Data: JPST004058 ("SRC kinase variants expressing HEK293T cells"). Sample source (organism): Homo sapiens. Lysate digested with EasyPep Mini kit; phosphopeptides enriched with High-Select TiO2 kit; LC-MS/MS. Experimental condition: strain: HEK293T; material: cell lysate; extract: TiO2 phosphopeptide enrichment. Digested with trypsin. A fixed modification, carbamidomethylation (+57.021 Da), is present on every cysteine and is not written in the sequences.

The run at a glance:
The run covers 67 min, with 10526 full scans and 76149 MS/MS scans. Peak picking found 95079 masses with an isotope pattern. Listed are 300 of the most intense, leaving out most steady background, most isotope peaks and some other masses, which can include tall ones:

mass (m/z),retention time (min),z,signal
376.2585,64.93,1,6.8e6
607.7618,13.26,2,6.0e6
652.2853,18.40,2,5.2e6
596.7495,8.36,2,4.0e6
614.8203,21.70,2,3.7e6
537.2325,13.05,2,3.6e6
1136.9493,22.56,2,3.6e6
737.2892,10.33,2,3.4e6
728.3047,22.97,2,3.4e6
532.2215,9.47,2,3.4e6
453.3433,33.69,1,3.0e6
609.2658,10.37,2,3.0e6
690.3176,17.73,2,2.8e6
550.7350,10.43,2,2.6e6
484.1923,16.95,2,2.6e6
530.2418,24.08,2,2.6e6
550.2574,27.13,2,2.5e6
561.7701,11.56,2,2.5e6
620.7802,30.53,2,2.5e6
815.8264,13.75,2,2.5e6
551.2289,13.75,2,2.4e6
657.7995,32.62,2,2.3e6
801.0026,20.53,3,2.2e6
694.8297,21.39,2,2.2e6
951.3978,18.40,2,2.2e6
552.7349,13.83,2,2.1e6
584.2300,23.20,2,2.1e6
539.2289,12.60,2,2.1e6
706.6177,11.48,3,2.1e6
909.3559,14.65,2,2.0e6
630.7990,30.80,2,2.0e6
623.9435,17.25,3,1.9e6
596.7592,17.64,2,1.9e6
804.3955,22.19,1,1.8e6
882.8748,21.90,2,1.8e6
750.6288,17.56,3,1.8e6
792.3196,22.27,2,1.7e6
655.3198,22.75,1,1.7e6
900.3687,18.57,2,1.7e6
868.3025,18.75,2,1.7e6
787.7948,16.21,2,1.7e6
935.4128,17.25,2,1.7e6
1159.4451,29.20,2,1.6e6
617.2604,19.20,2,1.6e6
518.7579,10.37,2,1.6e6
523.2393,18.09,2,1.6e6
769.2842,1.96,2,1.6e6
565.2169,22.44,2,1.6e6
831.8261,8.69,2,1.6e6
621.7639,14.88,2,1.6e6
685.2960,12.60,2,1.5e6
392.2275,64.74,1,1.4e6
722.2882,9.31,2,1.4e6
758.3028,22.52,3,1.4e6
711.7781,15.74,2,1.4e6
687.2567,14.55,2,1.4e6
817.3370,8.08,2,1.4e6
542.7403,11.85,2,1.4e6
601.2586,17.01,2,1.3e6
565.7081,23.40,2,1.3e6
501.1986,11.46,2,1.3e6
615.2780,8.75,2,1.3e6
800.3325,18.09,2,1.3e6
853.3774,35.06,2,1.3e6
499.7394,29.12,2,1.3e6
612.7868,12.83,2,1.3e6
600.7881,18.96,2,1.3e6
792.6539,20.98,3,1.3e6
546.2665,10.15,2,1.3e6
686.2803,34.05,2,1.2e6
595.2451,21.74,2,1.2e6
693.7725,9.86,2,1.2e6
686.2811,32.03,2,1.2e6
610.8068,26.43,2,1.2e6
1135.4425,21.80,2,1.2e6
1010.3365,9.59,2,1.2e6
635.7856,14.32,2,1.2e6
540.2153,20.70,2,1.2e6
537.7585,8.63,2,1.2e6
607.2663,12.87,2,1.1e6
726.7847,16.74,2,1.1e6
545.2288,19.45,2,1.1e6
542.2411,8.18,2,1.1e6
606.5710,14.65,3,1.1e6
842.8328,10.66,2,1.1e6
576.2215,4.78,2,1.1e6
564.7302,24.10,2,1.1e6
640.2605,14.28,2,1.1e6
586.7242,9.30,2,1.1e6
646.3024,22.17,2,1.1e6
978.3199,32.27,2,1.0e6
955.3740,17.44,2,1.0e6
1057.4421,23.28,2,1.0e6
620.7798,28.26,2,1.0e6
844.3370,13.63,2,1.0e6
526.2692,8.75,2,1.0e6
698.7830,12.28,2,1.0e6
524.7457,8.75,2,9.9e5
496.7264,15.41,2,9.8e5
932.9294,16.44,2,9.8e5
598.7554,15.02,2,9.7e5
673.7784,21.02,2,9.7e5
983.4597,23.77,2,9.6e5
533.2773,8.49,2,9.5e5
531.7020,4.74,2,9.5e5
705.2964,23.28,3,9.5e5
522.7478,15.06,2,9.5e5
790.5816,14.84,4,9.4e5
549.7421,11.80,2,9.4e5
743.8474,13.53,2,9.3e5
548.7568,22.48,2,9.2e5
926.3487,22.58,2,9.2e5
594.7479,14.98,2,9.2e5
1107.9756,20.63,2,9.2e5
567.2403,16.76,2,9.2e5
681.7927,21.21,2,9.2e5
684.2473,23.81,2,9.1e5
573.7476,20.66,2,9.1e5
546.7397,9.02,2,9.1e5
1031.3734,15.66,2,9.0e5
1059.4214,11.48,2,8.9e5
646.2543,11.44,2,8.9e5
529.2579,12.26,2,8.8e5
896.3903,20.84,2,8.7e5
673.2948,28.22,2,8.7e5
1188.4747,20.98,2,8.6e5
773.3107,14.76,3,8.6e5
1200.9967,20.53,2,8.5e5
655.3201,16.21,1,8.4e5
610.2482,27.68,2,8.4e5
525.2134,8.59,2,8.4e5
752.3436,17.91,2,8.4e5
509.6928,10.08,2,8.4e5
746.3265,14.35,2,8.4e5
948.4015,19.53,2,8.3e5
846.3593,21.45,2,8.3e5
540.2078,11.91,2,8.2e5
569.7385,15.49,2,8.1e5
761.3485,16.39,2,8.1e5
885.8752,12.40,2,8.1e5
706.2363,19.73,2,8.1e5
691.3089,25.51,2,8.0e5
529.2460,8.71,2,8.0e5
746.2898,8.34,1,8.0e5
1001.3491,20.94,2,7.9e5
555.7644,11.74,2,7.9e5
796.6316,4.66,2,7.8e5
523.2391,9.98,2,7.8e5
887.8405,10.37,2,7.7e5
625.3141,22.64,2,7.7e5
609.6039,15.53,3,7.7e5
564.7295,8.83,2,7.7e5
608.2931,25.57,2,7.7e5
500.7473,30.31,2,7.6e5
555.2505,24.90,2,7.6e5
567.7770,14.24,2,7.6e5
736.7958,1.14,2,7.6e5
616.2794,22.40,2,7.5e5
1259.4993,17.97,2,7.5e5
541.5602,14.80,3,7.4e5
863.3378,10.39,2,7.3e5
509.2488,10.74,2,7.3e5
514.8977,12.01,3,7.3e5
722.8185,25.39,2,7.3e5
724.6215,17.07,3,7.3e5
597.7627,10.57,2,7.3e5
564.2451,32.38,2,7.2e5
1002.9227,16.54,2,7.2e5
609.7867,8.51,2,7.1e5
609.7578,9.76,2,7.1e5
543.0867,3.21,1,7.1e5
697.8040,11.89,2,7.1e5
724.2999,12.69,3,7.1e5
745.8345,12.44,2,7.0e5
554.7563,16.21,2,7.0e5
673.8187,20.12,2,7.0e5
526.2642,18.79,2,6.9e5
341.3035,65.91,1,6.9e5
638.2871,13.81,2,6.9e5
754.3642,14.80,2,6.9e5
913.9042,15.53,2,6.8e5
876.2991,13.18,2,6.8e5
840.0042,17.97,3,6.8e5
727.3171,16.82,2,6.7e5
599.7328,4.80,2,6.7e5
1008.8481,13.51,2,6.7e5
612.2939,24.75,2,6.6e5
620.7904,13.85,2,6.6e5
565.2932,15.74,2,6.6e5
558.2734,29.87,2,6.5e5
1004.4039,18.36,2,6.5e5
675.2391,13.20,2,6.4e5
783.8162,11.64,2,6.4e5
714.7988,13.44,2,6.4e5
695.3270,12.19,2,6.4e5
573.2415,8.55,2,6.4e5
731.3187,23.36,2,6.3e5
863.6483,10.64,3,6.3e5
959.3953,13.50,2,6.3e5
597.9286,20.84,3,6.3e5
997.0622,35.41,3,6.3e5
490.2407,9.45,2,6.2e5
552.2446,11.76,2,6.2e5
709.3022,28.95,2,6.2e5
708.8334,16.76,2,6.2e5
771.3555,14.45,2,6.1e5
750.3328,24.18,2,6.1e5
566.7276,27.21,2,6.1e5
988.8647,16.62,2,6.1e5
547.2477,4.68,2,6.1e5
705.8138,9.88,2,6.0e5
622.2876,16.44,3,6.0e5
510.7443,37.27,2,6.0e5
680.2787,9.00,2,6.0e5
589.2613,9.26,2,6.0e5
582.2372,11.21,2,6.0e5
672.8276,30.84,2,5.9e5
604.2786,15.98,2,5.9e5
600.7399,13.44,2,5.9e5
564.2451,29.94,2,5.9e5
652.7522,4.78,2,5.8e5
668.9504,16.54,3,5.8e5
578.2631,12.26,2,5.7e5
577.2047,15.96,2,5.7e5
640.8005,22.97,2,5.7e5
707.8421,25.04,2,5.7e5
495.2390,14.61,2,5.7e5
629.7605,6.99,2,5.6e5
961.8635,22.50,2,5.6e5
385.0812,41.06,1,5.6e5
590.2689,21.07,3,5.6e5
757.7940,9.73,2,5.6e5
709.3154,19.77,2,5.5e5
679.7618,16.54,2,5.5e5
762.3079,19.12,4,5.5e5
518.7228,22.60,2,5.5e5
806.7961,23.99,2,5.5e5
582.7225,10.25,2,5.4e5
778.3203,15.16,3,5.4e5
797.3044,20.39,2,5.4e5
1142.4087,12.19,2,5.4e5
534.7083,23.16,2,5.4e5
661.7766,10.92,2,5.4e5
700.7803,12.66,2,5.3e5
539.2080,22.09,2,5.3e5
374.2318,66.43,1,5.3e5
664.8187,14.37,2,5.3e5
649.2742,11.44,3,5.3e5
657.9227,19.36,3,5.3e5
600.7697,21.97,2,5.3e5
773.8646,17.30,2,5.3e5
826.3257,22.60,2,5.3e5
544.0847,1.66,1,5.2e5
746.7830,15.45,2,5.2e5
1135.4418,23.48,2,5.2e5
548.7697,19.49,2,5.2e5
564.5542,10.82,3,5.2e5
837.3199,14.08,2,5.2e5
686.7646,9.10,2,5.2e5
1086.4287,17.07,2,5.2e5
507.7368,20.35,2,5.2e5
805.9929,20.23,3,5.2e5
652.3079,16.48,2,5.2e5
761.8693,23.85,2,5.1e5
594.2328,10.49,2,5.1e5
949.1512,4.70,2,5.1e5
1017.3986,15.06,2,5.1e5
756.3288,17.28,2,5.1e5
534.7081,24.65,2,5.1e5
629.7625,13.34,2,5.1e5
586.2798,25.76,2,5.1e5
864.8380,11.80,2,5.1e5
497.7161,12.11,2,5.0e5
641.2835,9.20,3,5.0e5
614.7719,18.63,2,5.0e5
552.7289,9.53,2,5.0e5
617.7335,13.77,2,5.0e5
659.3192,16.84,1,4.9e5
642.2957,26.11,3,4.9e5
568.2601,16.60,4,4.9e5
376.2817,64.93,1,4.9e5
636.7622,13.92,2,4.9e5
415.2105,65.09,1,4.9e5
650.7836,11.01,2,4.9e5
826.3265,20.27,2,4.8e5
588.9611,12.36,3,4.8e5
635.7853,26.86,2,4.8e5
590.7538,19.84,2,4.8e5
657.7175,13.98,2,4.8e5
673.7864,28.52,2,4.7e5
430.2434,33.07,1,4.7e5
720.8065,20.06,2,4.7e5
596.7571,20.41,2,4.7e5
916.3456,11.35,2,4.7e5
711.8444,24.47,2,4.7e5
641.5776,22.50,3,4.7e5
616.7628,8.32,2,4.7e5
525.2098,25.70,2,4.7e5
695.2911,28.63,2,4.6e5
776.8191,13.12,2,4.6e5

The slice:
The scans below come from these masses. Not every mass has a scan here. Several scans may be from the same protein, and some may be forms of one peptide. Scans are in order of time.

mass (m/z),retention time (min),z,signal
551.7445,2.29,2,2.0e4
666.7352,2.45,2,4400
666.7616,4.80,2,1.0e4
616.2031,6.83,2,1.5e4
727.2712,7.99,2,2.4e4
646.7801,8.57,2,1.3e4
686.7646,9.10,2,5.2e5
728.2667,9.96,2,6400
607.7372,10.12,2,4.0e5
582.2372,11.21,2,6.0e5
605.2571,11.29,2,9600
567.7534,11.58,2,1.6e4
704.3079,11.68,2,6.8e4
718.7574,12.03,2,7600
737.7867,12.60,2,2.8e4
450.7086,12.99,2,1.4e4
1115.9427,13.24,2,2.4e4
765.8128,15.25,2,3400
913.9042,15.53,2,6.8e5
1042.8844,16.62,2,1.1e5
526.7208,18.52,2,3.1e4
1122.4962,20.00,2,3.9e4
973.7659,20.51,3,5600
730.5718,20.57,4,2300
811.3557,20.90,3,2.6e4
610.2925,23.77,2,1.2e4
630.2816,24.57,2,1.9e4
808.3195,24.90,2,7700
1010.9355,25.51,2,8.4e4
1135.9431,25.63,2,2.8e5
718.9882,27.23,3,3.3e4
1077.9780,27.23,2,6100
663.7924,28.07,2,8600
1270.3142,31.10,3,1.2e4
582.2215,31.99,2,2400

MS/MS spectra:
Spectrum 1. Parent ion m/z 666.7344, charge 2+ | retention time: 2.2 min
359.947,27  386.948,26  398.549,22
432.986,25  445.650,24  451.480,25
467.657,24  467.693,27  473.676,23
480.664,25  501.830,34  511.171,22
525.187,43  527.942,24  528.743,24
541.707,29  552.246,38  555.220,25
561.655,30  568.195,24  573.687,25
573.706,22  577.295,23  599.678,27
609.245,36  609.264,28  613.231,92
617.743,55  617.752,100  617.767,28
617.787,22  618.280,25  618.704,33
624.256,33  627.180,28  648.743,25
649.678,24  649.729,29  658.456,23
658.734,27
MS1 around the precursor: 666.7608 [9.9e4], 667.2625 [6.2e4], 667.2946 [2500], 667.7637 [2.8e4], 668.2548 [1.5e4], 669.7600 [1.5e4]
Potential peptides:
* S[Phospho]HSGSSSPS[Phospho]PSR (15%)
* S[Phospho]HSGSSS[Phospho]PSPSR (15%)
* S[Phospho]HSGSSSPSPS[Phospho]R (5%)
* S[Phospho]HSGSS[Phospho]SPSPSR (5%)
Positional isomers that this scan does not fully resolve.
Source protein: Serine/arginine repetitive matrix protein 2 (SRRM2, Q9UQ35), if the peptide is right
Ions assigned, assuming the first:
| m/z | ion |
|---|---|
| 617.743 | prec-H3PO4²⁺ |

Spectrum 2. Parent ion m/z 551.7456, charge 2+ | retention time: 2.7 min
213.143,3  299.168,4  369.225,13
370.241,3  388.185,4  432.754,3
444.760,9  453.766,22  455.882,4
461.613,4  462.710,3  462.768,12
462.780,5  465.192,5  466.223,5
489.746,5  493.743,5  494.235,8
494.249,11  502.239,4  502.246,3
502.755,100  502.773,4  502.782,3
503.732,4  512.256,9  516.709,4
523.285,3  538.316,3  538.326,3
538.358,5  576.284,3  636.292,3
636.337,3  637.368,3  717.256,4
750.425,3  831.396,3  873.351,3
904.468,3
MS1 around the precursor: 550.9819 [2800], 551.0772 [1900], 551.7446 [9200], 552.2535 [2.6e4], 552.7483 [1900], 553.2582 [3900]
Potential peptides:
* TKS[Phospho]RT[Phospho]PPR (85%)
Source protein: Serine/arginine repetitive matrix protein 2 (SRRM2, Q9UQ35)
Ions assigned:
| m/z | ion |
|---|---|
| 299.168 | b3-H3PO4 |
| 369.225 | y3 |
| 388.185 | y6-H3PO4²⁺ |
| 502.755 | prec-H3PO4²⁺ |
| 636.292 | b5-H3PO4 |
| 873.351 | y6 |

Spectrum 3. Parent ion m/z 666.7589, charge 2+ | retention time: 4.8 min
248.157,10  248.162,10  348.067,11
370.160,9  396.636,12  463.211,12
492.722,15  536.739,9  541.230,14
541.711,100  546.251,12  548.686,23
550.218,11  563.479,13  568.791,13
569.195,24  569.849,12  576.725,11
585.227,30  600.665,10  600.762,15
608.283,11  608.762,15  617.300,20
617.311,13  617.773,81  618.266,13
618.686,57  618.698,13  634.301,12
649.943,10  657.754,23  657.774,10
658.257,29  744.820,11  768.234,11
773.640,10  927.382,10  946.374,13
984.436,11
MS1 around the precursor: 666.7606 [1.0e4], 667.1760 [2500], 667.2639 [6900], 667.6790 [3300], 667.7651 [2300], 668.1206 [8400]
Potential peptides:
* YSHS[Phospho]GSSSPDTK (80%)
* YSHSGS[Phospho]SSPDTK (5%)
Positional isomers that this scan does not fully resolve.
Source protein: Serine/arginine repetitive matrix protein 2 (SRRM2, Q9UQ35)
Ions assigned, assuming the first:
| m/z | ion |
|---|---|
| 248.162 | y2 |
| 492.722 | y10-H3PO4²⁺ |
| 541.711 | y10²⁺ |
| 576.725 | y11-NH3²⁺ |
| 585.227 | y11²⁺ |
| 617.773 | prec-H3PO4²⁺ |
| 634.301 | y6 |
| 657.754 | prec-H2O²⁺ |
| 658.257 | prec-NH3²⁺ |
| 768.234 | b7-H2O |
| 984.436 | y10-H3PO4 |

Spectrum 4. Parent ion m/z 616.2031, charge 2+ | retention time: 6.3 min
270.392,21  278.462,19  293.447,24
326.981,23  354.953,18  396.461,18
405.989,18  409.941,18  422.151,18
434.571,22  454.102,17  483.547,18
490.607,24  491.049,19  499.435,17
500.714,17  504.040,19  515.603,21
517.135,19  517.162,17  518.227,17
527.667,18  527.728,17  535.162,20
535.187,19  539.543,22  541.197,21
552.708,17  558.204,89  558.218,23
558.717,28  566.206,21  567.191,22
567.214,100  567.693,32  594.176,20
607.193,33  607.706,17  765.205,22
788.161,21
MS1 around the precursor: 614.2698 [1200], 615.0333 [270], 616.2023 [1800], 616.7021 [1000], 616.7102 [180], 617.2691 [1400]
Potential peptides:
* HS[Phospho]CSGSS[Phospho]PPR (25%)
* HSCS[Phospho]GSS[Phospho]PPR (10%)
* HS[Phospho]CSGS[Phospho]SPPR (5%)
* HS[Phospho]CS[Phospho]GSSPPR (5%)
Positional isomers that this scan does not fully resolve.
Source protein: Serine/arginine repetitive matrix protein 2 (SRRM2, Q9UQ35), if the peptide is right
Ions assigned, assuming the first:
| m/z | ion |
|---|---|
| 567.214 | prec-H3PO4²⁺ |
| 607.193 | prec-H2O²⁺ |
| 765.205 | b7-H3PO4 |

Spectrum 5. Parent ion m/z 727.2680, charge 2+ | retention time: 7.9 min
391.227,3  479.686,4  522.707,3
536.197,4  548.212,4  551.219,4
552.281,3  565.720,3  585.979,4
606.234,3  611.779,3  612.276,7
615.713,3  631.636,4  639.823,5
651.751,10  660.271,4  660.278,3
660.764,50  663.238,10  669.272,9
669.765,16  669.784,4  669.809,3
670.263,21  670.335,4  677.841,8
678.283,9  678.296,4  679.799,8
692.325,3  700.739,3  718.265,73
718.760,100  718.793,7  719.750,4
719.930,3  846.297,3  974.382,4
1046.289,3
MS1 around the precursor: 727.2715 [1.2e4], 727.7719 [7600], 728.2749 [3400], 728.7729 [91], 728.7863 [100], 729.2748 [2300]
Potential peptides:
* QPS[Phospho]SPY[Phospho]EDKDK (45%)
* QPSS[Phospho]PY[Phospho]EDKDK (45%)
Positional isomers that this scan does not fully resolve.
Source protein: Serine/arginine repetitive matrix protein 2 (SRRM2, Q9UQ35)
Ions assigned, assuming the first:
| m/z | ion |
|---|---|
| 522.707 | y8-NH3²⁺ |
| 565.720 | y9-H3PO4²⁺ |
| 663.238 | y10²⁺ |
| 678.283 | prec-H3PO4²⁺ |
| 718.265 | prec-H2O²⁺ |
| 718.760 | prec-NH3²⁺ |
| 974.382 | y7 |
| 1046.289 | b8-H2O |

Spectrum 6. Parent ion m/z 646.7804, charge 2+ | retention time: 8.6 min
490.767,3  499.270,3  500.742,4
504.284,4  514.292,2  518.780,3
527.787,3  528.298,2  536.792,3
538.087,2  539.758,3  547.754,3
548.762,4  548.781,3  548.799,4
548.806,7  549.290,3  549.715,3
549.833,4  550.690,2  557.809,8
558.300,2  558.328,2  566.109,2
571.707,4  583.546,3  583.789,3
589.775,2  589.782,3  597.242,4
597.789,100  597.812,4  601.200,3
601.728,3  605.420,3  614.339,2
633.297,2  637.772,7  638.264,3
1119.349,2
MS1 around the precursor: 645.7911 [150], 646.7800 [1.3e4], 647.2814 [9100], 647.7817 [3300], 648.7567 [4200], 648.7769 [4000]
Potential peptides:
* S[Phospho]RSRTS[Phospho]PVSR (25%)
* S[Phospho]RSRTSPVS[Phospho]R (10%)
* S[Phospho]RS[Phospho]RTSPVSR (5%)
Positional isomers that this scan does not fully resolve.
Source protein: Serine/arginine repetitive matrix protein 2 (SRRM2, Q9UQ35), if the peptide is right
Ions assigned, assuming the first:
| m/z | ion |
|---|---|
| 514.292 | y9-H3PO4²⁺ |
| 597.789 | prec-H3PO4²⁺ |
| 637.772 | prec-H2O²⁺ |
| 638.264 | prec-NH3²⁺ |

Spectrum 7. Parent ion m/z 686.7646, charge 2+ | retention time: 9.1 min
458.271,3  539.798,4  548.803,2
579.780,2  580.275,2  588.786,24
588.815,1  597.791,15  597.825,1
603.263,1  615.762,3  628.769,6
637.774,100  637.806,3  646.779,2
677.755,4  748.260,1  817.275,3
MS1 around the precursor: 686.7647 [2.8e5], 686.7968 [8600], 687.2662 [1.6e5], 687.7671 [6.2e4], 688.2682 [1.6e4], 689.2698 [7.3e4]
Potential peptides:
* S[Phospho]RS[Phospho]RTS[Phospho]PVSR (25%)
* S[Phospho]RSRT[Phospho]S[Phospho]PVSR (10%)
Positional isomers that this scan does not fully resolve.
Source protein: Serine/arginine repetitive matrix protein 2 (SRRM2, Q9UQ35), if the peptide is right
Ions assigned, assuming the first:
| m/z | ion |
|---|---|
| 458.271 | y4 |
| 603.263 | y9²⁺ |
| 637.774 | prec-H3PO4²⁺ |
| 677.755 | prec-H2O²⁺ |
| 748.260 | b5 |
| 817.275 | b6-H3PO4 |

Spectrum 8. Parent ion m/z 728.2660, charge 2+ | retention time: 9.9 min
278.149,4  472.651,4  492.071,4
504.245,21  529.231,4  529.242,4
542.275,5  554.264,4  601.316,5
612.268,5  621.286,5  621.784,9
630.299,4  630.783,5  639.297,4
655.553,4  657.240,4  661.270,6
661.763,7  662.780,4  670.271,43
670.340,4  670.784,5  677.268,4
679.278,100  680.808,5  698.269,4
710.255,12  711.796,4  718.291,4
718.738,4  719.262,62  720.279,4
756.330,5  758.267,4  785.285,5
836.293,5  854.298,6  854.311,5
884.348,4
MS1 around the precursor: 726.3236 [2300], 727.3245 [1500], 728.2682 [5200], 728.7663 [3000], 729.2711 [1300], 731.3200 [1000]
Potential peptides:
* ERSSS[Phospho]ASS[Phospho]PEMK (30%)
* ERS[Phospho]SSASS[Phospho]PEMK (25%)
* ERSS[Phospho]SASS[Phospho]PEMK (25%)
* ERSSSAS[Phospho]S[Phospho]PEMK (5%)
Positional isomers that this scan does not fully resolve.
Source protein: Serine/arginine repetitive matrix protein 2 (SRRM2, Q9UQ35)
Ions assigned, assuming the first:
| m/z | ion |
|---|---|
| 278.149 | y2 |
| 504.245 | y4 |
| 529.231 | b5-H3PO4 |
| 679.278 | prec-H3PO4²⁺ |
| 719.262 | prec-H2O²⁺ |
| 758.267 | y6 |
| 785.285 | b7 |
| 854.298 | b8-H3PO4 |

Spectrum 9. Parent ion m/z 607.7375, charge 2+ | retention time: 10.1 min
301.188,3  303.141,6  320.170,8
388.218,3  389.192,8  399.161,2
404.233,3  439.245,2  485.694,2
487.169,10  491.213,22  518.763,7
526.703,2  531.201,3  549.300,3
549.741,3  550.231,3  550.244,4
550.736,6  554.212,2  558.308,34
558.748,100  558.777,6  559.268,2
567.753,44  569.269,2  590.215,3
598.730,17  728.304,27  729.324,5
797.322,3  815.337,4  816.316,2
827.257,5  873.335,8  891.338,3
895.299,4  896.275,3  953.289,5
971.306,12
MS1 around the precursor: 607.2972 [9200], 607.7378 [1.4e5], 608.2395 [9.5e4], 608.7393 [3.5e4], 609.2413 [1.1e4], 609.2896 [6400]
Potential peptides:
* YRS[Phospho]PY[Phospho]SGPK (99%)
Source protein: RNA-binding protein 39 (RBM39, Q14498)
Ions assigned:
| m/z | ion |
|---|---|
| 301.188 | y3 |
| 303.141 | b2-NH3 |
| 320.170 | b2 |
| 388.218 | y4 |
| 389.192 | b3-H3PO4 |
| 399.161 | y7-H3PO4²⁺ |
| 485.694 | b8-H3PO4²⁺ |
| 487.169 | b3 |
| 558.748 | prec-H3PO4²⁺ |
| 598.730 | prec-H2O²⁺ |
| 728.304 | y6 |
| 797.322 | y7-H3PO4 |
| 816.316 | b6-H3PO4 |
| 827.257 | b5 |
| 873.335 | b7-H3PO4 |
| 895.299 | y7 |
| 896.275 | b6-H2O |
| 953.289 | b7-H2O |
| 971.306 | b7 |

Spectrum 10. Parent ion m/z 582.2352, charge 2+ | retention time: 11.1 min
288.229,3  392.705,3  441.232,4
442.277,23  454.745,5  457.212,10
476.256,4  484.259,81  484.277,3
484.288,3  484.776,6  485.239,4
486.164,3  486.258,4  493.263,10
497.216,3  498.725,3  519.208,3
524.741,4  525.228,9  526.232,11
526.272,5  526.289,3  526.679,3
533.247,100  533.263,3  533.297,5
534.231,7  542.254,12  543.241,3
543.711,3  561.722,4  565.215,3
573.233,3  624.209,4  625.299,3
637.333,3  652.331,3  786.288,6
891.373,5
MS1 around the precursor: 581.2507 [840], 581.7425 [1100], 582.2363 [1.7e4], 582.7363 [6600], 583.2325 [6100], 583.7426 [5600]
Potential peptides:
* S[Phospho]RSGSS[Phospho]PGLR (45%)
* SRSGS[Phospho]S[Phospho]PGLR (25%)
* SRS[Phospho]GSS[Phospho]PGLR (15%)
Positional isomers that this scan does not fully resolve.
Source protein: Serine/arginine repetitive matrix protein 2 (SRRM2, Q9UQ35)
Ions assigned, assuming the first:
| m/z | ion |
|---|---|
| 442.277 | y4 |
| 457.212 | b5-H3PO4 |
| 486.164 | b9-H2O²⁺ |
| 498.725 | y9²⁺ |
| 533.247 | prec-H3PO4²⁺ |
| 573.233 | prec-H2O²⁺ |
| 624.209 | b6-H3PO4 |
| 891.373 | b9-H3PO4 |

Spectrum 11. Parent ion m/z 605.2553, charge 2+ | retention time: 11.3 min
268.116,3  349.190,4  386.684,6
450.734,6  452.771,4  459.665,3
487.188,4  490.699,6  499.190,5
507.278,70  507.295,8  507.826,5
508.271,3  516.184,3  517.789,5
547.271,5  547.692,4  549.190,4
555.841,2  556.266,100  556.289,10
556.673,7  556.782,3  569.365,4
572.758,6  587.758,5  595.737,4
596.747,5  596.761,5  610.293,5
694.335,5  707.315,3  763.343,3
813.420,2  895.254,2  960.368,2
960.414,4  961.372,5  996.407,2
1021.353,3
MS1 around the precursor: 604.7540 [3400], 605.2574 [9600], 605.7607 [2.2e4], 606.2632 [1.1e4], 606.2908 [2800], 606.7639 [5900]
Potential peptides:
* VTVS[Phospho]RAS[Phospho]SSR (20%)
* VT[Phospho]VSRAS[Phospho]SSR (20%)
Positional isomers that this scan does not fully resolve.
Source protein: Lamin-B1 (LMNB1, P20700), if the peptide is right
Ions assigned, assuming the first:
| m/z | ion |
|---|---|
| 516.184 | y4 |
| 556.266 | prec-H3PO4²⁺ |
| 596.747 | prec-NH3²⁺ |
| 694.335 | b6 |
| 763.343 | b7-H3PO4 |

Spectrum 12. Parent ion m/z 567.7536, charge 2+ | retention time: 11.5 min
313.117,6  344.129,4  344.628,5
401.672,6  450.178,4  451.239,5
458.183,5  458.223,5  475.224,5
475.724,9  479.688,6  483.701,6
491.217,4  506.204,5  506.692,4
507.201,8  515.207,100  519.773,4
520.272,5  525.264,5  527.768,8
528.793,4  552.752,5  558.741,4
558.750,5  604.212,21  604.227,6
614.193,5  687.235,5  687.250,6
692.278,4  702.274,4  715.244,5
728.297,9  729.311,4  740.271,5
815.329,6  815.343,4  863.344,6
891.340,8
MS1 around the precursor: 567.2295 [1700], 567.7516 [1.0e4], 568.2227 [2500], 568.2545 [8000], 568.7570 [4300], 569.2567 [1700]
Relative to scan 9, this peptide measures about 79.97 Da lighter. Recurring here: scan 9's y6. Shifted by that mass: that scan's b7 to 891.340, y7 to 815.329.
Potential peptides:
* YRSPY[Phospho]SGPK (85%)
Source protein: RNA-binding protein 39 (RBM39, Q14498)
Ions assigned:
| m/z | ion |
|---|---|
| 558.750 | prec-H2O²⁺ |
| 728.297 | y6 |
| 815.329 | y7 |
| 863.344 | a7 |
| 891.340 | b7 |

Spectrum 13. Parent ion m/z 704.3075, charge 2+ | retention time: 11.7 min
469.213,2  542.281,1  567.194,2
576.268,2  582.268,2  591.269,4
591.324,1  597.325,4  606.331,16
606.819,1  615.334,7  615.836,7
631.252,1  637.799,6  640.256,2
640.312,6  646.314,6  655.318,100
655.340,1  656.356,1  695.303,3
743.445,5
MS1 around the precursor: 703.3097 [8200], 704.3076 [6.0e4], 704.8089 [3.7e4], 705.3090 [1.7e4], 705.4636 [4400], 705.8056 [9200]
Potential peptides:
* S[Phospho]SRSS[Phospho]PELTRK (20%)
* SS[Phospho]RSS[Phospho]PELTRK (15%)
* SSRS[Phospho]S[Phospho]PELTRK (15%)
Positional isomers that this scan does not fully resolve.
Source protein: Serine/arginine repetitive matrix protein 2 (SRRM2, Q9UQ35), if the peptide is right
Ions assigned, assuming the first:
| m/z | ion |
|---|---|
| 567.194 | b5-H3PO4 |
| 582.268 | b10-H3PO4²⁺ |
| 631.252 | b10²⁺ |
| 655.318 | prec-H3PO4²⁺ |
| 695.303 | prec-H2O²⁺ |
| 743.445 | y6 |

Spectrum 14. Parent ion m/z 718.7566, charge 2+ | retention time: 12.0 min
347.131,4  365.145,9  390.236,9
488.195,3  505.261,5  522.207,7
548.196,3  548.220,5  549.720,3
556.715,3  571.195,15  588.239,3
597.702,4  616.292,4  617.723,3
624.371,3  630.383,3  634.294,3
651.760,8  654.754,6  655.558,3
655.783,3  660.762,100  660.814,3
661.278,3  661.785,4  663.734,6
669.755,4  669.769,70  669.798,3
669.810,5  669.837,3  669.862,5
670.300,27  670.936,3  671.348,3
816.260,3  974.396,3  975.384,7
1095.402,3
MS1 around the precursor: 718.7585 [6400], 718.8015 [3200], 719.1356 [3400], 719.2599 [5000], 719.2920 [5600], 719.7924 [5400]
Potential peptides:
* [Gln->pyro-Glu]-QPSS[Phospho]PY[Phospho]EDKDK (99%)
Source protein: Serine/arginine repetitive matrix protein 2 (SRRM2, Q9UQ35)
Ions assigned:
| m/z | ion |
|---|---|
| 365.145 | b4-H3PO4 |
| 390.236 | y3 |
| 488.195 | internal-EDKD |
| 505.261 | y4 |
| 522.207 | y8-H3PO4²⁺ |
| 571.195 | y8²⁺ |
| 616.292 | y5-H2O |
| 634.294 | y5 |
| 669.769 | prec-H3PO4²⁺ |
| 974.396 | y7 |

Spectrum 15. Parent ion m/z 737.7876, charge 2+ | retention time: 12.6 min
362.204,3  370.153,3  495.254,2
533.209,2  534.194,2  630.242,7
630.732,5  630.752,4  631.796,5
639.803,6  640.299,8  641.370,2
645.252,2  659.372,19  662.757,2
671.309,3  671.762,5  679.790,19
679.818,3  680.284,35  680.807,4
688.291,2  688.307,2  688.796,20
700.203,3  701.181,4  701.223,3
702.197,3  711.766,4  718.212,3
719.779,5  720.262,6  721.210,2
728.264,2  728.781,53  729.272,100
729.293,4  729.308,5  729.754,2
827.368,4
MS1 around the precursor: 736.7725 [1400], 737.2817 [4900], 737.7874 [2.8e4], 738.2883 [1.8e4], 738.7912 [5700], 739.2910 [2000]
Potential peptides:
* QSHS[Phospho]ES[Phospho]PSLQSK (75%)
* QS[Phospho]HSES[Phospho]PSLQSK (10%)
Positional isomers that this scan does not fully resolve.
Source protein: Serine/arginine repetitive matrix protein 2 (SRRM2, Q9UQ35)
Ions assigned, assuming the first:
| m/z | ion |
|---|---|
| 362.204 | y3 |
| 630.242 | y10²⁺ |
| 641.370 | y6-H2O |
| 659.372 | y6 |
| 688.796 | prec-H3PO4²⁺ |
| 718.212 | b6-H3PO4 |
| 728.781 | prec-H2O²⁺ |
| 729.272 | prec-NH3²⁺ |

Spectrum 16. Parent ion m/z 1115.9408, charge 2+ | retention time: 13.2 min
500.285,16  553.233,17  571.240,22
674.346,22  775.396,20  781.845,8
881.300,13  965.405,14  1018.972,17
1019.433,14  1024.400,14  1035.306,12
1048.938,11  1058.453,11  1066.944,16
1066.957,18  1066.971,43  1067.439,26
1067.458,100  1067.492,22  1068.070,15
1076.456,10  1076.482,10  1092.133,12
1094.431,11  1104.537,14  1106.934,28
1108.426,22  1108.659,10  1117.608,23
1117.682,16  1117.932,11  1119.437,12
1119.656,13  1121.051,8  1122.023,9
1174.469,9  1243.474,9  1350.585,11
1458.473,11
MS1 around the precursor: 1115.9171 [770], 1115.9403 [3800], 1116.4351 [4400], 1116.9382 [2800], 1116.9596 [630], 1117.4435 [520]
Potential peptides:
* GQSQTS[Phospho]PDHRS[Phospho]DTSSPEVR (70%)
* GQS[Phospho]QTSPDHRS[Phospho]DTSSPEVR (10%)
Positional isomers that this scan does not fully resolve.
Source protein: Serine/arginine repetitive matrix protein 2 (SRRM2, Q9UQ35), if the peptide is right
Ions assigned, assuming the first:
| m/z | ion |
|---|---|
| 500.285 | y4 |
| 571.240 | b6-H3PO4 |
| 674.346 | y6 |
| 775.396 | y7 |
| 781.845 | y13²⁺ |
| 881.300 | b8 |
| 1066.957 | prec-H3PO4²⁺ |
| 1076.482 | b10-H3PO4 |
| 1106.934 | prec-H2O²⁺ |
| 1174.469 | b10 |
| 1243.474 | b11-H3PO4 |
| 1350.585 | y11 |

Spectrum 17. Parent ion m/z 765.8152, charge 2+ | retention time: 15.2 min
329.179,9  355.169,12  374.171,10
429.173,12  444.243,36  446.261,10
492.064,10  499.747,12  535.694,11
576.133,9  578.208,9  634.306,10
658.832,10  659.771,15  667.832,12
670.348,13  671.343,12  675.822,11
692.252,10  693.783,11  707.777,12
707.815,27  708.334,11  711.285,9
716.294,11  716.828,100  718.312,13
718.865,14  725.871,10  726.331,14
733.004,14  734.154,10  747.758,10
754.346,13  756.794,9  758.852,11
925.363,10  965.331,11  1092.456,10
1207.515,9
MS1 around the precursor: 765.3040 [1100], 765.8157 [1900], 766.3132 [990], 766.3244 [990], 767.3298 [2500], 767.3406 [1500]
Potential peptides:
* RSPSVS[Phospho]S[Phospho]PEPAEK (35%)
* RS[Phospho]PSVSS[Phospho]PEPAEK (20%)
* RSPS[Phospho]VSS[Phospho]PEPAEK (15%)
* RS[Phospho]PSVS[Phospho]SPEPAEK (10%)
Positional isomers that this scan does not fully resolve.
Source protein: Serine/arginine repetitive matrix protein 2 (SRRM2, Q9UQ35), if the peptide is right
Ions assigned, assuming the first:
| m/z | ion |
|---|---|
| 329.179 | y3-H2O |
| 444.243 | y4 |
| 670.348 | y6 |
| 716.828 | prec-H3PO4²⁺ |
| 1092.456 | y10-H3PO4 |

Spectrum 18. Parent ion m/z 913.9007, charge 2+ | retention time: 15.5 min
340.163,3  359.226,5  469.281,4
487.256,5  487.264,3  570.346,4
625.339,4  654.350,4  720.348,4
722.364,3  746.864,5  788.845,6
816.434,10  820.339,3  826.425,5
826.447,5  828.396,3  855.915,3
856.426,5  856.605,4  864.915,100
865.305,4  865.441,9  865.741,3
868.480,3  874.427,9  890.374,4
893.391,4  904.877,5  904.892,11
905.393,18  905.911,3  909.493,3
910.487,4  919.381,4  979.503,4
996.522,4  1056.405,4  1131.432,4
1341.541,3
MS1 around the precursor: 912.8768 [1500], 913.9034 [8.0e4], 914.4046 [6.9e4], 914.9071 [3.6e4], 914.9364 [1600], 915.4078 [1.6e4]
Potential peptides:
* THTTALAGRS[Phospho]PS[Phospho]PASGR (55%)
* THTTALAGRSPS[Phospho]PAS[Phospho]GR (35%)
Positional isomers that this scan does not fully resolve.
Source protein: Serine/arginine repetitive matrix protein 2 (SRRM2, Q9UQ35)
Ions assigned, assuming the first:
| m/z | ion |
|---|---|
| 340.163 | b3 |
| 487.264 | y5 |
| 625.339 | b6 |
| 820.339 | y8-H3PO4 |
| 864.915 | prec-H3PO4²⁺ |
| 904.892 | prec-H2O²⁺ |
| 905.393 | prec-NH3²⁺ |
| 909.493 | b9 |
| 1056.405 | y9-H2O |
| 1131.432 | y10 |

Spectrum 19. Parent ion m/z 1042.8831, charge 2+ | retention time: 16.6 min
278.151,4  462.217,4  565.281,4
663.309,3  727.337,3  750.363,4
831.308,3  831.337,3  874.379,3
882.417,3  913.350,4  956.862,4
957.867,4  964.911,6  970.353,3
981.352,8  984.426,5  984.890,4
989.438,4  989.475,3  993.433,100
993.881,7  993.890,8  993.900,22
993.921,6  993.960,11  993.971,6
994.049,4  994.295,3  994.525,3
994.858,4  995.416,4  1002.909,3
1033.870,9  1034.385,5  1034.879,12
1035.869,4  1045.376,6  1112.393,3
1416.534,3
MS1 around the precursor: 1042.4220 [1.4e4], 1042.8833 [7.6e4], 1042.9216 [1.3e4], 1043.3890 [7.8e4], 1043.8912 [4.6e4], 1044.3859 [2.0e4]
Potential peptides: no confident match

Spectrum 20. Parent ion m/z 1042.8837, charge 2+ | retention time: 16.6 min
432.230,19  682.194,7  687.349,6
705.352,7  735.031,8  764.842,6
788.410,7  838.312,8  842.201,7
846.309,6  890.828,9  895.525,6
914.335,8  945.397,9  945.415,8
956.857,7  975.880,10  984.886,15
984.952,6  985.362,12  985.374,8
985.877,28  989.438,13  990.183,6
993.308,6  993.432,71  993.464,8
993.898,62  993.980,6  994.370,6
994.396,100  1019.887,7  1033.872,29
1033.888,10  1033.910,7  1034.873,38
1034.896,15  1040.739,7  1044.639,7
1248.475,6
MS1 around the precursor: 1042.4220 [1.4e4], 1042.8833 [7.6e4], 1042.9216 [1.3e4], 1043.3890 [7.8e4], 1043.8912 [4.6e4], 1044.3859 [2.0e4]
Potential peptides: unknown

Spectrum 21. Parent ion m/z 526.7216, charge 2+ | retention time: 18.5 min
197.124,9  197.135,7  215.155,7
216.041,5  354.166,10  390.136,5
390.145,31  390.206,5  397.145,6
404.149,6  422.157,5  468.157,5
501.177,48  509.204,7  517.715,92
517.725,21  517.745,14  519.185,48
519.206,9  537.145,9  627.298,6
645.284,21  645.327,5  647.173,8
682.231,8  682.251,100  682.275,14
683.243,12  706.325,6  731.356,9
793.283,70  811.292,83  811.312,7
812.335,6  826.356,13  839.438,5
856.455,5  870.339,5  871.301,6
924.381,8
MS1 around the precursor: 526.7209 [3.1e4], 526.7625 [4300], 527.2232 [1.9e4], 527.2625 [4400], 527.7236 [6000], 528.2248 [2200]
Potential peptides:
* QIEYEY[Phospho]K (99%)
Source protein: Lamin-B1 (LMNB1, P20700)
Ions assigned:
| m/z | ion |
|---|---|
| 216.041 | Imm-Y(ph) |
| 354.166 | b3-NH3 |
| 390.145 | y2 |
| 397.145 | y5-H2O²⁺ |
| 404.149 | internal-EYE-H2O |
| 422.157 | internal-EYE |
| 501.177 | y3-H2O |
| 517.715 | prec-H2O²⁺ |
| 519.185 | y3 |
| 645.284 | b5-H2O |
| 682.251 | y4 |
| 793.283 | y5-H2O |
| 811.292 | y5 |
| 924.381 | y6 |

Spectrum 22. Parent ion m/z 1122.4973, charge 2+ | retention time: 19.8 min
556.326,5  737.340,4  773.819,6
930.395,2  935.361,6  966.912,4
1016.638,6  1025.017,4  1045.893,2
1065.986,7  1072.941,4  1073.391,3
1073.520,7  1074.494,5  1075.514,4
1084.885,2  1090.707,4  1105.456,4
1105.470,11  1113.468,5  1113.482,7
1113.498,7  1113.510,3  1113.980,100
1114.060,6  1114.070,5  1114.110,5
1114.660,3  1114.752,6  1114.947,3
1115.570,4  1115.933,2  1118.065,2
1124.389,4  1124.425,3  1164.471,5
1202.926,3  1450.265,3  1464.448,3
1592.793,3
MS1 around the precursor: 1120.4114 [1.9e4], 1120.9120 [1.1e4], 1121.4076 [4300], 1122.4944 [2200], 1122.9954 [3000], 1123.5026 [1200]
Potential peptides:
* QGSITSPQANEQS[Phospho]VT[Phospho]PQRR (25%)
* QGSITS[Phospho]PQANEQSVT[Phospho]PQRR (15%)
* QGS[Phospho]ITSPQANEQSVT[Phospho]PQRR (10%)
Positional isomers that this scan does not fully resolve.
Source protein: Serine/arginine repetitive matrix protein 2 (SRRM2, Q9UQ35), if the peptide is right
Ions assigned, assuming the first:
| m/z | ion |
|---|---|
| 556.326 | y4 |
| 737.340 | y5 |
| 1073.520 | prec-H3PO4²⁺ |
| 1113.468 | y8-H2O |
| 1113.482 | prec-H2O²⁺ |
| 1113.510 | b11 |
| 1113.980 | prec-NH3²⁺ |

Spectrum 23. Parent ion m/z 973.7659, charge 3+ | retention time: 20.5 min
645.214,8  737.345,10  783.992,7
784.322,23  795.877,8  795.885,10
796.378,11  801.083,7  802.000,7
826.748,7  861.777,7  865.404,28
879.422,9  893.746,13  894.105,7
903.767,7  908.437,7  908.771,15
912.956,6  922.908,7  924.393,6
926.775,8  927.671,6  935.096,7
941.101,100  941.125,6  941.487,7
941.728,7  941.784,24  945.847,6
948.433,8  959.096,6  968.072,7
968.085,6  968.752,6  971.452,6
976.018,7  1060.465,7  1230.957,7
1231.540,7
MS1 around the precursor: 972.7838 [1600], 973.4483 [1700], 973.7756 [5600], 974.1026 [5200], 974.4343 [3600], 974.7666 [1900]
Potential peptides:
* S[Phospho]GTPPRQGSITS[Phospho]PQANEQSVT[Phospho]PQRR (15%)
* SGT[Phospho]PPRQGSITS[Phospho]PQANEQSVT[Phospho]PQRR (10%)
* SGTPPRQGS[Phospho]ITS[Phospho]PQANEQSVT[Phospho]PQRR (5%)
Positional isomers that this scan does not fully resolve.
Source protein: Serine/arginine repetitive matrix protein 2 (SRRM2, Q9UQ35), if the peptide is right
Ions assigned, assuming the first:
| m/z | ion |
|---|---|
| 737.345 | y5 |
| 795.877 | y13²⁺ |
| 796.378 | y13²⁺ 13C |
| 865.404 | y22³⁺ |
| 941.101 | prec-H3PO4³⁺ |
| 968.085 | prec-NH3³⁺ |
| 1231.540 | b12-H3PO4 |

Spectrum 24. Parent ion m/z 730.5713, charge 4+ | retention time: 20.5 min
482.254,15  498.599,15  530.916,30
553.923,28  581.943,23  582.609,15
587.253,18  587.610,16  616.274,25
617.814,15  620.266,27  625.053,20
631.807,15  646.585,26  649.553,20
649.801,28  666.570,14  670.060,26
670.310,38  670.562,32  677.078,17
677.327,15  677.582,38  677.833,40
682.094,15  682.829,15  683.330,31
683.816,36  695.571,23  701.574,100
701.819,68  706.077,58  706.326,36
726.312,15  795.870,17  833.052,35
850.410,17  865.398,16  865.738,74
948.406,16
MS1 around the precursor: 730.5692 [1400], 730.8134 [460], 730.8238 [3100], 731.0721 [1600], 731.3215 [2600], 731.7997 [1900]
Potential peptides: none found

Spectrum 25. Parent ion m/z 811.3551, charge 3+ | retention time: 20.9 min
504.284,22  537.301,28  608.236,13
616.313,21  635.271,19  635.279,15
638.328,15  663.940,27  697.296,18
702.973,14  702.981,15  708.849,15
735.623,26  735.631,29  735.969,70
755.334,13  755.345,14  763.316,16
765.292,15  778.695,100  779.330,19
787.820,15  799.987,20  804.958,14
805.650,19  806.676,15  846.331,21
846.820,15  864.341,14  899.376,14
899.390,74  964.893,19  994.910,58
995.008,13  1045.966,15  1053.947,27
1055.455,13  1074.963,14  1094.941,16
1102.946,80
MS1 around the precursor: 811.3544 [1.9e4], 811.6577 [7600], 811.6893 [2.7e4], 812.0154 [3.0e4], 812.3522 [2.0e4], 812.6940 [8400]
Potential peptides:
* VKPET[Phospho]PPRQSHS[Phospho]GSIS[Phospho]PYPK (25%)
* VKPET[Phospho]PPRQS[Phospho]HSGSIS[Phospho]PYPK (10%)
* VKPET[Phospho]PPRQSHSGS[Phospho]IS[Phospho]PYPK (5%)
* VKPET[Phospho]PPRQSHS[Phospho]GS[Phospho]ISPYPK (5%)
Positional isomers that this scan does not fully resolve.
Source protein: Serine/arginine repetitive matrix protein 2 (SRRM2, Q9UQ35), if the peptide is right
Ions assigned, assuming the first:
| m/z | ion |
|---|---|
| 504.284 | y4 |
| 537.301 | b5-H3PO4 |
| 608.236 | y10-NH3²⁺ |
| 635.279 | b5 |
| 735.631 | y18³⁺ |
| 735.969 | y18³⁺ 13C |
| 778.695 | prec-H3PO4³⁺ |
| 899.390 | y15²⁺ |
| 964.893 | b16²⁺ |
| 1045.966 | b18-H3PO4²⁺ |
| 1053.947 | y18-H3PO4²⁺ |
| 1094.941 | b18²⁺ |
| 1102.946 | y18²⁺ |

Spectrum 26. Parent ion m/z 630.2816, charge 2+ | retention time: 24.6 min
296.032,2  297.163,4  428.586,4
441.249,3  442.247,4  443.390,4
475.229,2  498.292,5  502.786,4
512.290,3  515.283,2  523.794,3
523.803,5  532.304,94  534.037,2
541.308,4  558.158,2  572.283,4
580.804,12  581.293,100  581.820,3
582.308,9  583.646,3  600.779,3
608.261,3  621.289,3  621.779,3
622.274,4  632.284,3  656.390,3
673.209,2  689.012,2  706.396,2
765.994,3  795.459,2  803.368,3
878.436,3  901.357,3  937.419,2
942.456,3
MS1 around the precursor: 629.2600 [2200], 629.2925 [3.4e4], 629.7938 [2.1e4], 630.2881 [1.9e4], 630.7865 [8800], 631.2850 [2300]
Potential peptides: no peptide assigned

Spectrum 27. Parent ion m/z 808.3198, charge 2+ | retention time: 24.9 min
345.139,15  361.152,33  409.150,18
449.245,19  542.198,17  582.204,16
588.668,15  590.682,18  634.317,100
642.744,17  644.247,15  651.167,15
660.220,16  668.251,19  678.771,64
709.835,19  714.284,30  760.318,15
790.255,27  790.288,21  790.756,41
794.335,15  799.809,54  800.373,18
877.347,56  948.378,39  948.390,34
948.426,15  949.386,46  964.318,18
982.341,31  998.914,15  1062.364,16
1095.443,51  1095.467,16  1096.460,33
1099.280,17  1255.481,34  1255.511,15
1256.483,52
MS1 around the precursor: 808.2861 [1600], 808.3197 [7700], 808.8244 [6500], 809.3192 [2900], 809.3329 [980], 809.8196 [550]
Potential peptides:
* GMATCFAY[Phospho]GQTGSGK (99%)
Source protein: Kinesin-like protein KIF2A (KIF2A, O00139) (or a close relative)
Ions assigned:
| m/z | ion |
|---|---|
| 361.152 | b4 |
| 409.150 | internal-TCF |
| 634.317 | y7 |
| 668.251 | b6 |
| 678.771 | y12²⁺ |
| 714.284 | y13²⁺ |
| 799.809 | prec-NH3²⁺ |
| 877.347 | y8 |
| 948.378 | y9 |
| 949.386 | y9 13C |
| 964.318 | b8-H2O |
| 1095.443 | y10 |
| 1255.481 | y11 |
| 1256.483 | y11 13C |

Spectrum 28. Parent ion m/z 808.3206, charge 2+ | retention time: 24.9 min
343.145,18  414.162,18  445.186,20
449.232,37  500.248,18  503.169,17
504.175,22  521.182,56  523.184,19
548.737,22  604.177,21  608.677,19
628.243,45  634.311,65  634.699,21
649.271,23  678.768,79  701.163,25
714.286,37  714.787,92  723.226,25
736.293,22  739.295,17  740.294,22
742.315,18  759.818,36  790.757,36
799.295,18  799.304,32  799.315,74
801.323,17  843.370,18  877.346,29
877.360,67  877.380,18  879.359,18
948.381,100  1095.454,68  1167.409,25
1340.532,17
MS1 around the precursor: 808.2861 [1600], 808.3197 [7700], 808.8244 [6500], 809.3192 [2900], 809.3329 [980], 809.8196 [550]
Same precursor as scan 27 and at about the same time. The peaks in common include that scan's y7, y8, y9, y10, y12²⁺ and y13²⁺.
Potential peptides:
* GMATCFAY[Phospho]GQTGSGK (99%)
Source protein: Kinesin-like protein KIF2A (KIF2A, O00139) (or a close relative)
Ions assigned:
| m/z | ion |
|---|---|
| 343.145 | b4-H2O |
| 449.232 | y5 |
| 503.169 | b5-H2O |
| 521.182 | b5 |
| 628.243 | y11²⁺ |
| 634.311 | y7 |
| 678.768 | y12²⁺ |
| 714.286 | y13²⁺ |
| 739.295 | b7 |
| 799.315 | prec-H2O²⁺ |
| 877.346 | y8 |
| 948.381 | y9 |
| 1095.454 | y10 |
| 1167.409 | b10 |

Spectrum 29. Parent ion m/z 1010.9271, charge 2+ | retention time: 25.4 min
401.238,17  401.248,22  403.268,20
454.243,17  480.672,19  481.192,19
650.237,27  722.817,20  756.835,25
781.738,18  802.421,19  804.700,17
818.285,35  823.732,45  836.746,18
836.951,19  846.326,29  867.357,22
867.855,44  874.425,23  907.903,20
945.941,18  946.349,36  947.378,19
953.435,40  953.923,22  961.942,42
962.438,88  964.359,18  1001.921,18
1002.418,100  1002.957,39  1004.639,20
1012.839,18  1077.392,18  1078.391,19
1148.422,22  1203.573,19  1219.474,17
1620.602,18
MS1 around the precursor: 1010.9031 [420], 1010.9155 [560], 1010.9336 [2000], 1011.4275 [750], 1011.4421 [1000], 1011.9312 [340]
Potential peptides:
* STVLTNGEAAMQSSNSES[Phospho]K (30%)
* STVLTNGEAAMQSSNS[Phospho]ESK (25%)
* STVLTNGEAAMQSS[Phospho]NSESK (25%)
* STVLTNGEAAMQS[Phospho]SNSESK (5%)
Positional isomers that this scan does not fully resolve.
Source protein: ATP-dependent RNA helicase DDX18 (DDX18, Q9NVP1)
Ions assigned, assuming the first:
| m/z | ion |
|---|---|
| 401.238 | b4 |
| 818.285 | y7 |
| 867.357 | y16²⁺ |
| 867.855 | y16²⁺ 13C |
| 946.349 | y8 |
| 961.942 | prec-H3PO4²⁺ |
| 962.438 | prec-H3PO4²⁺ 13C |
| 1001.921 | prec-H2O²⁺ |
| 1002.418 | prec-NH3²⁺ |
| 1077.392 | y9 |
| 1078.391 | y9 13C |
| 1148.422 | y10 |
| 1203.573 | b12 |
| 1219.474 | y11 |
| 1620.602 | y15 |

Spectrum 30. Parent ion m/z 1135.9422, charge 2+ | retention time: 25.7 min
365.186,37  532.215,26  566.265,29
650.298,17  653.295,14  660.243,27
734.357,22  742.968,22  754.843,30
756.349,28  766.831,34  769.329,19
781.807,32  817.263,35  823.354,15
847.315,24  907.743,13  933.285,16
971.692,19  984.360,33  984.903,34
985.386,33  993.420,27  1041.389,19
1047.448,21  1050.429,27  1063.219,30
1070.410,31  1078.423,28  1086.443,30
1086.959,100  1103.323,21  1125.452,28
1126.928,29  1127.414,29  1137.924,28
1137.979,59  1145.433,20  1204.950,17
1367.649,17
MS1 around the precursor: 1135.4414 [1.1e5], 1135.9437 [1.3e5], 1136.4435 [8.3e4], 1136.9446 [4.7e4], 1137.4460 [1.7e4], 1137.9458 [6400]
Potential peptides: unassigned

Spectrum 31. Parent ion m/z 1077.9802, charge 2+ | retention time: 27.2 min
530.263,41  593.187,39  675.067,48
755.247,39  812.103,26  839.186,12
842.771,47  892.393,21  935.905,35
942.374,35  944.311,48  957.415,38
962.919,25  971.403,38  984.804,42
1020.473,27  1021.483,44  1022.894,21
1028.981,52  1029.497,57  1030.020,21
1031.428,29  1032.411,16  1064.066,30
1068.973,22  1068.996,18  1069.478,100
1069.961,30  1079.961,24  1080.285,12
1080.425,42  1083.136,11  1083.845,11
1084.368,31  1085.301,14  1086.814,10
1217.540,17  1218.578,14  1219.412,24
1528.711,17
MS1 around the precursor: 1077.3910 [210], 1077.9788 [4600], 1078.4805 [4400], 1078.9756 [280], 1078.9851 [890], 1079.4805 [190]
Potential peptides:
* DKS[Phospho]PVREPIDNLT[Phospho]PEER (90%)
Source protein: RNA-binding protein 39 (RBM39, Q14498)
Ions assigned:
| m/z | ion |
|---|---|
| 530.263 | y4 |
| 892.393 | b7 |
| 1020.473 | y16²⁺ |
| 1028.981 | prec-H3PO4²⁺ |
| 1068.973 | prec-H2O²⁺ |
| 1069.478 | prec-NH3²⁺ |
| 1217.540 | b10 |

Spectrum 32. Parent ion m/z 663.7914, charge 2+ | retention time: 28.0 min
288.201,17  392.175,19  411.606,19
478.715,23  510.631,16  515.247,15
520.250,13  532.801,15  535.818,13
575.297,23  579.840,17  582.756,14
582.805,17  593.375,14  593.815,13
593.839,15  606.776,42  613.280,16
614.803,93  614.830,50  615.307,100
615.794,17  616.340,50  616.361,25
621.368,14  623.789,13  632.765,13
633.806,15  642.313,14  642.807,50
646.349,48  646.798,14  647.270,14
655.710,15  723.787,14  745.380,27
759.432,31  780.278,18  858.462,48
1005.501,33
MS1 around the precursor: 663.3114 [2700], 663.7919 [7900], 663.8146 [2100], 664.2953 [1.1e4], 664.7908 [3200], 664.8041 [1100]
Potential peptides:
* S[Phospho]PGM[Oxidation]LEPLGSSR (90%)
Source protein: Serine/arginine repetitive matrix protein 2 (SRRM2, Q9UQ35)
Ions assigned:
| m/z | ion |
|---|---|
| 614.803 | prec-H3PO4²⁺ |
| 615.307 | prec-H3PO4²⁺ 13C |
| 616.340 | y6 |
| 745.380 | y7 |
| 858.462 | y8 |
| 1005.501 | y9 |

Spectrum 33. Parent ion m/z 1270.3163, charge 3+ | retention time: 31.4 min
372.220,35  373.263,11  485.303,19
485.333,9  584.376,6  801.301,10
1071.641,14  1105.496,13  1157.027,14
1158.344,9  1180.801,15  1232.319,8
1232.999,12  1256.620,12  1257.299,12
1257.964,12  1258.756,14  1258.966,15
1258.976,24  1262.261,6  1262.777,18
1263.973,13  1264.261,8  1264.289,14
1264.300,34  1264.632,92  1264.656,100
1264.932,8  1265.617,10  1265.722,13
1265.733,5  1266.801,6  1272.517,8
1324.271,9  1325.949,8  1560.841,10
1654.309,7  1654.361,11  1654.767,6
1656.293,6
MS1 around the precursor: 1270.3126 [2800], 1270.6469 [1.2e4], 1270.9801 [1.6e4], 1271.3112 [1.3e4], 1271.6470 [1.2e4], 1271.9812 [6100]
Potential peptides: no reliable match

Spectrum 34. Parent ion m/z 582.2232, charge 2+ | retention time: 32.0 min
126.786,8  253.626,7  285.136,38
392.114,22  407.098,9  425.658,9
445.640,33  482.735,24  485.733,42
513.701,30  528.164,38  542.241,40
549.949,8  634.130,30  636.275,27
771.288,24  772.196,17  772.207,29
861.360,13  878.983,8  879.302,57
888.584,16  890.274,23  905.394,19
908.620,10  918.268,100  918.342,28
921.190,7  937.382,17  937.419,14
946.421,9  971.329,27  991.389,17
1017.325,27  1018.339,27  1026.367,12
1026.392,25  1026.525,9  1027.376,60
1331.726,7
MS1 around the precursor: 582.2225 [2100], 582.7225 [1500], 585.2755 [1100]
Potential peptides:
* HFY[Phospho]Y[Phospho]FVK (99%)
Source protein: MOB kinase activator 3A (MOB3A, Q96BX8)
Ions assigned:
| m/z | ion |
|---|---|
| 285.136 | b2 |
| 513.701 | y6²⁺ |
| 528.164 | b3 |
| 634.130 | internal-FY[Phospho]Y[Phospho] |
| 636.275 | y4 |
| 879.302 | y5 |
| 918.268 | b5 |
| 1017.325 | b6 |
| 1026.367 | y6 |

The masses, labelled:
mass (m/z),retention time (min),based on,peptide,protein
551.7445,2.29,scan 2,TKS[Phospho]RT[Phospho]PPR,SRRM2
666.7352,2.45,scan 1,S[Phospho]HSGSSSPS[Phospho]PSR (only a guess),"SRRM2, if the peptide is right"
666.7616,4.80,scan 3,YSHS[Phospho]GSSSPDTK (site uncertain),SRRM2
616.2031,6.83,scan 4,HS[Phospho]CSGSS[Phospho]PPR (only a guess),"SRRM2, if the peptide is right"
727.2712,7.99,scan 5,QPS[Phospho]SPY[Phospho]EDKDK (site uncertain),SRRM2
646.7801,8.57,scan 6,S[Phospho]RSRTS[Phospho]PVSR (only a guess),"SRRM2, if the peptide is right"
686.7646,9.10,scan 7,S[Phospho]RS[Phospho]RTS[Phospho]PVSR (only a guess),"SRRM2, if the peptide is right"
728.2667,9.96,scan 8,ERSSS[Phospho]ASS[Phospho]PEMK (site uncertain),SRRM2
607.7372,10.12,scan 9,YRS[Phospho]PY[Phospho]SGPK,RBM39
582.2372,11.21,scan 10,S[Phospho]RSGSS[Phospho]PGLR (site uncertain),SRRM2
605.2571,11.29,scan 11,VTVS[Phospho]RAS[Phospho]SSR (only a guess),"LMNB1, if the peptide is right"
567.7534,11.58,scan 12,YRSPY[Phospho]SGPK,RBM39
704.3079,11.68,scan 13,S[Phospho]SRSS[Phospho]PELTRK (only a guess),"SRRM2, if the peptide is right"
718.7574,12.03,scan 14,[Gln->pyro-Glu]-QPSS[Phospho]PY[Phospho]EDKDK,SRRM2
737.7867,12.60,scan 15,QSHS[Phospho]ES[Phospho]PSLQSK (site uncertain),SRRM2
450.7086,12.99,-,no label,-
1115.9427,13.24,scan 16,GQSQTS[Phospho]PDHRS[Phospho]DTSSPEVR (uncertain),"SRRM2, if the peptide is right"
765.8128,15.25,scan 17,RSPSVS[Phospho]S[Phospho]PEPAEK (only a guess),"SRRM2, if the peptide is right"
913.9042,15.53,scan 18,THTTALAGRS[Phospho]PS[Phospho]PASGR (site uncertain),SRRM2
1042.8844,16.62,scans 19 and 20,no label,-
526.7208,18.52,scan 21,QIEYEY[Phospho]K,LMNB1
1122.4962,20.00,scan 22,QGSITSPQANEQS[Phospho]VT[Phospho]PQRR (only a guess),"SRRM2, if the peptide is right"
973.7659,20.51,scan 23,S[Phospho]GTPPRQGSITS[Phospho]PQANEQSVT[Phospho]PQRR (only a guess),"SRRM2, if the peptide is right"
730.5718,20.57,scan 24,no label,-
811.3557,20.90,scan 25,VKPET[Phospho]PPRQSHS[Phospho]GSIS[Phospho]PYPK (only a guess),"SRRM2, if the peptide is right"
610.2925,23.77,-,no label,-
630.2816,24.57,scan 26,no label,-
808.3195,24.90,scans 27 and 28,GMATCFAY[Phospho]GQTGSGK,KIF2A (or a close relative)
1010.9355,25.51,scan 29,STVLTNGEAAMQSSNSES[Phospho]K (site uncertain),DDX18
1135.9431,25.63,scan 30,no label,-
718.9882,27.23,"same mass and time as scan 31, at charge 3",DKS[Phospho]PVREPIDNLT[Phospho]PEER,RBM39
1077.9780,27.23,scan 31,DKS[Phospho]PVREPIDNLT[Phospho]PEER,RBM39
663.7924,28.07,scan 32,S[Phospho]PGM[Oxidation]LEPLGSSR,SRRM2
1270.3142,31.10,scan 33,no label,-
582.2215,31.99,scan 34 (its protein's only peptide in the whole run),HFY[Phospho]Y[Phospho]FVK,MOB3A (rests on one peptide)

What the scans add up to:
- Scans 2, 3, 5, 8, 10, 14, 15, 18 and 32: 8 peptides of Serine/arginine repetitive matrix protein 2 (SRRM2, Q9UQ35). These scans cover residues 286-302, 330-340, 967-978, 1078-1089, 1417-1428, 1439-1448, 1680-1687 and 2132-2143 of its 2752 residues. Scans 1, 4, 6, 7, 13, 16, 17, 22, 23 and 25 may belong here too.
- Scans 9, 12 and 31: 2 peptides of RNA-binding protein 39 (RBM39, Q14498). These scans cover residues 95-103 and 134-150 of its 530 residues.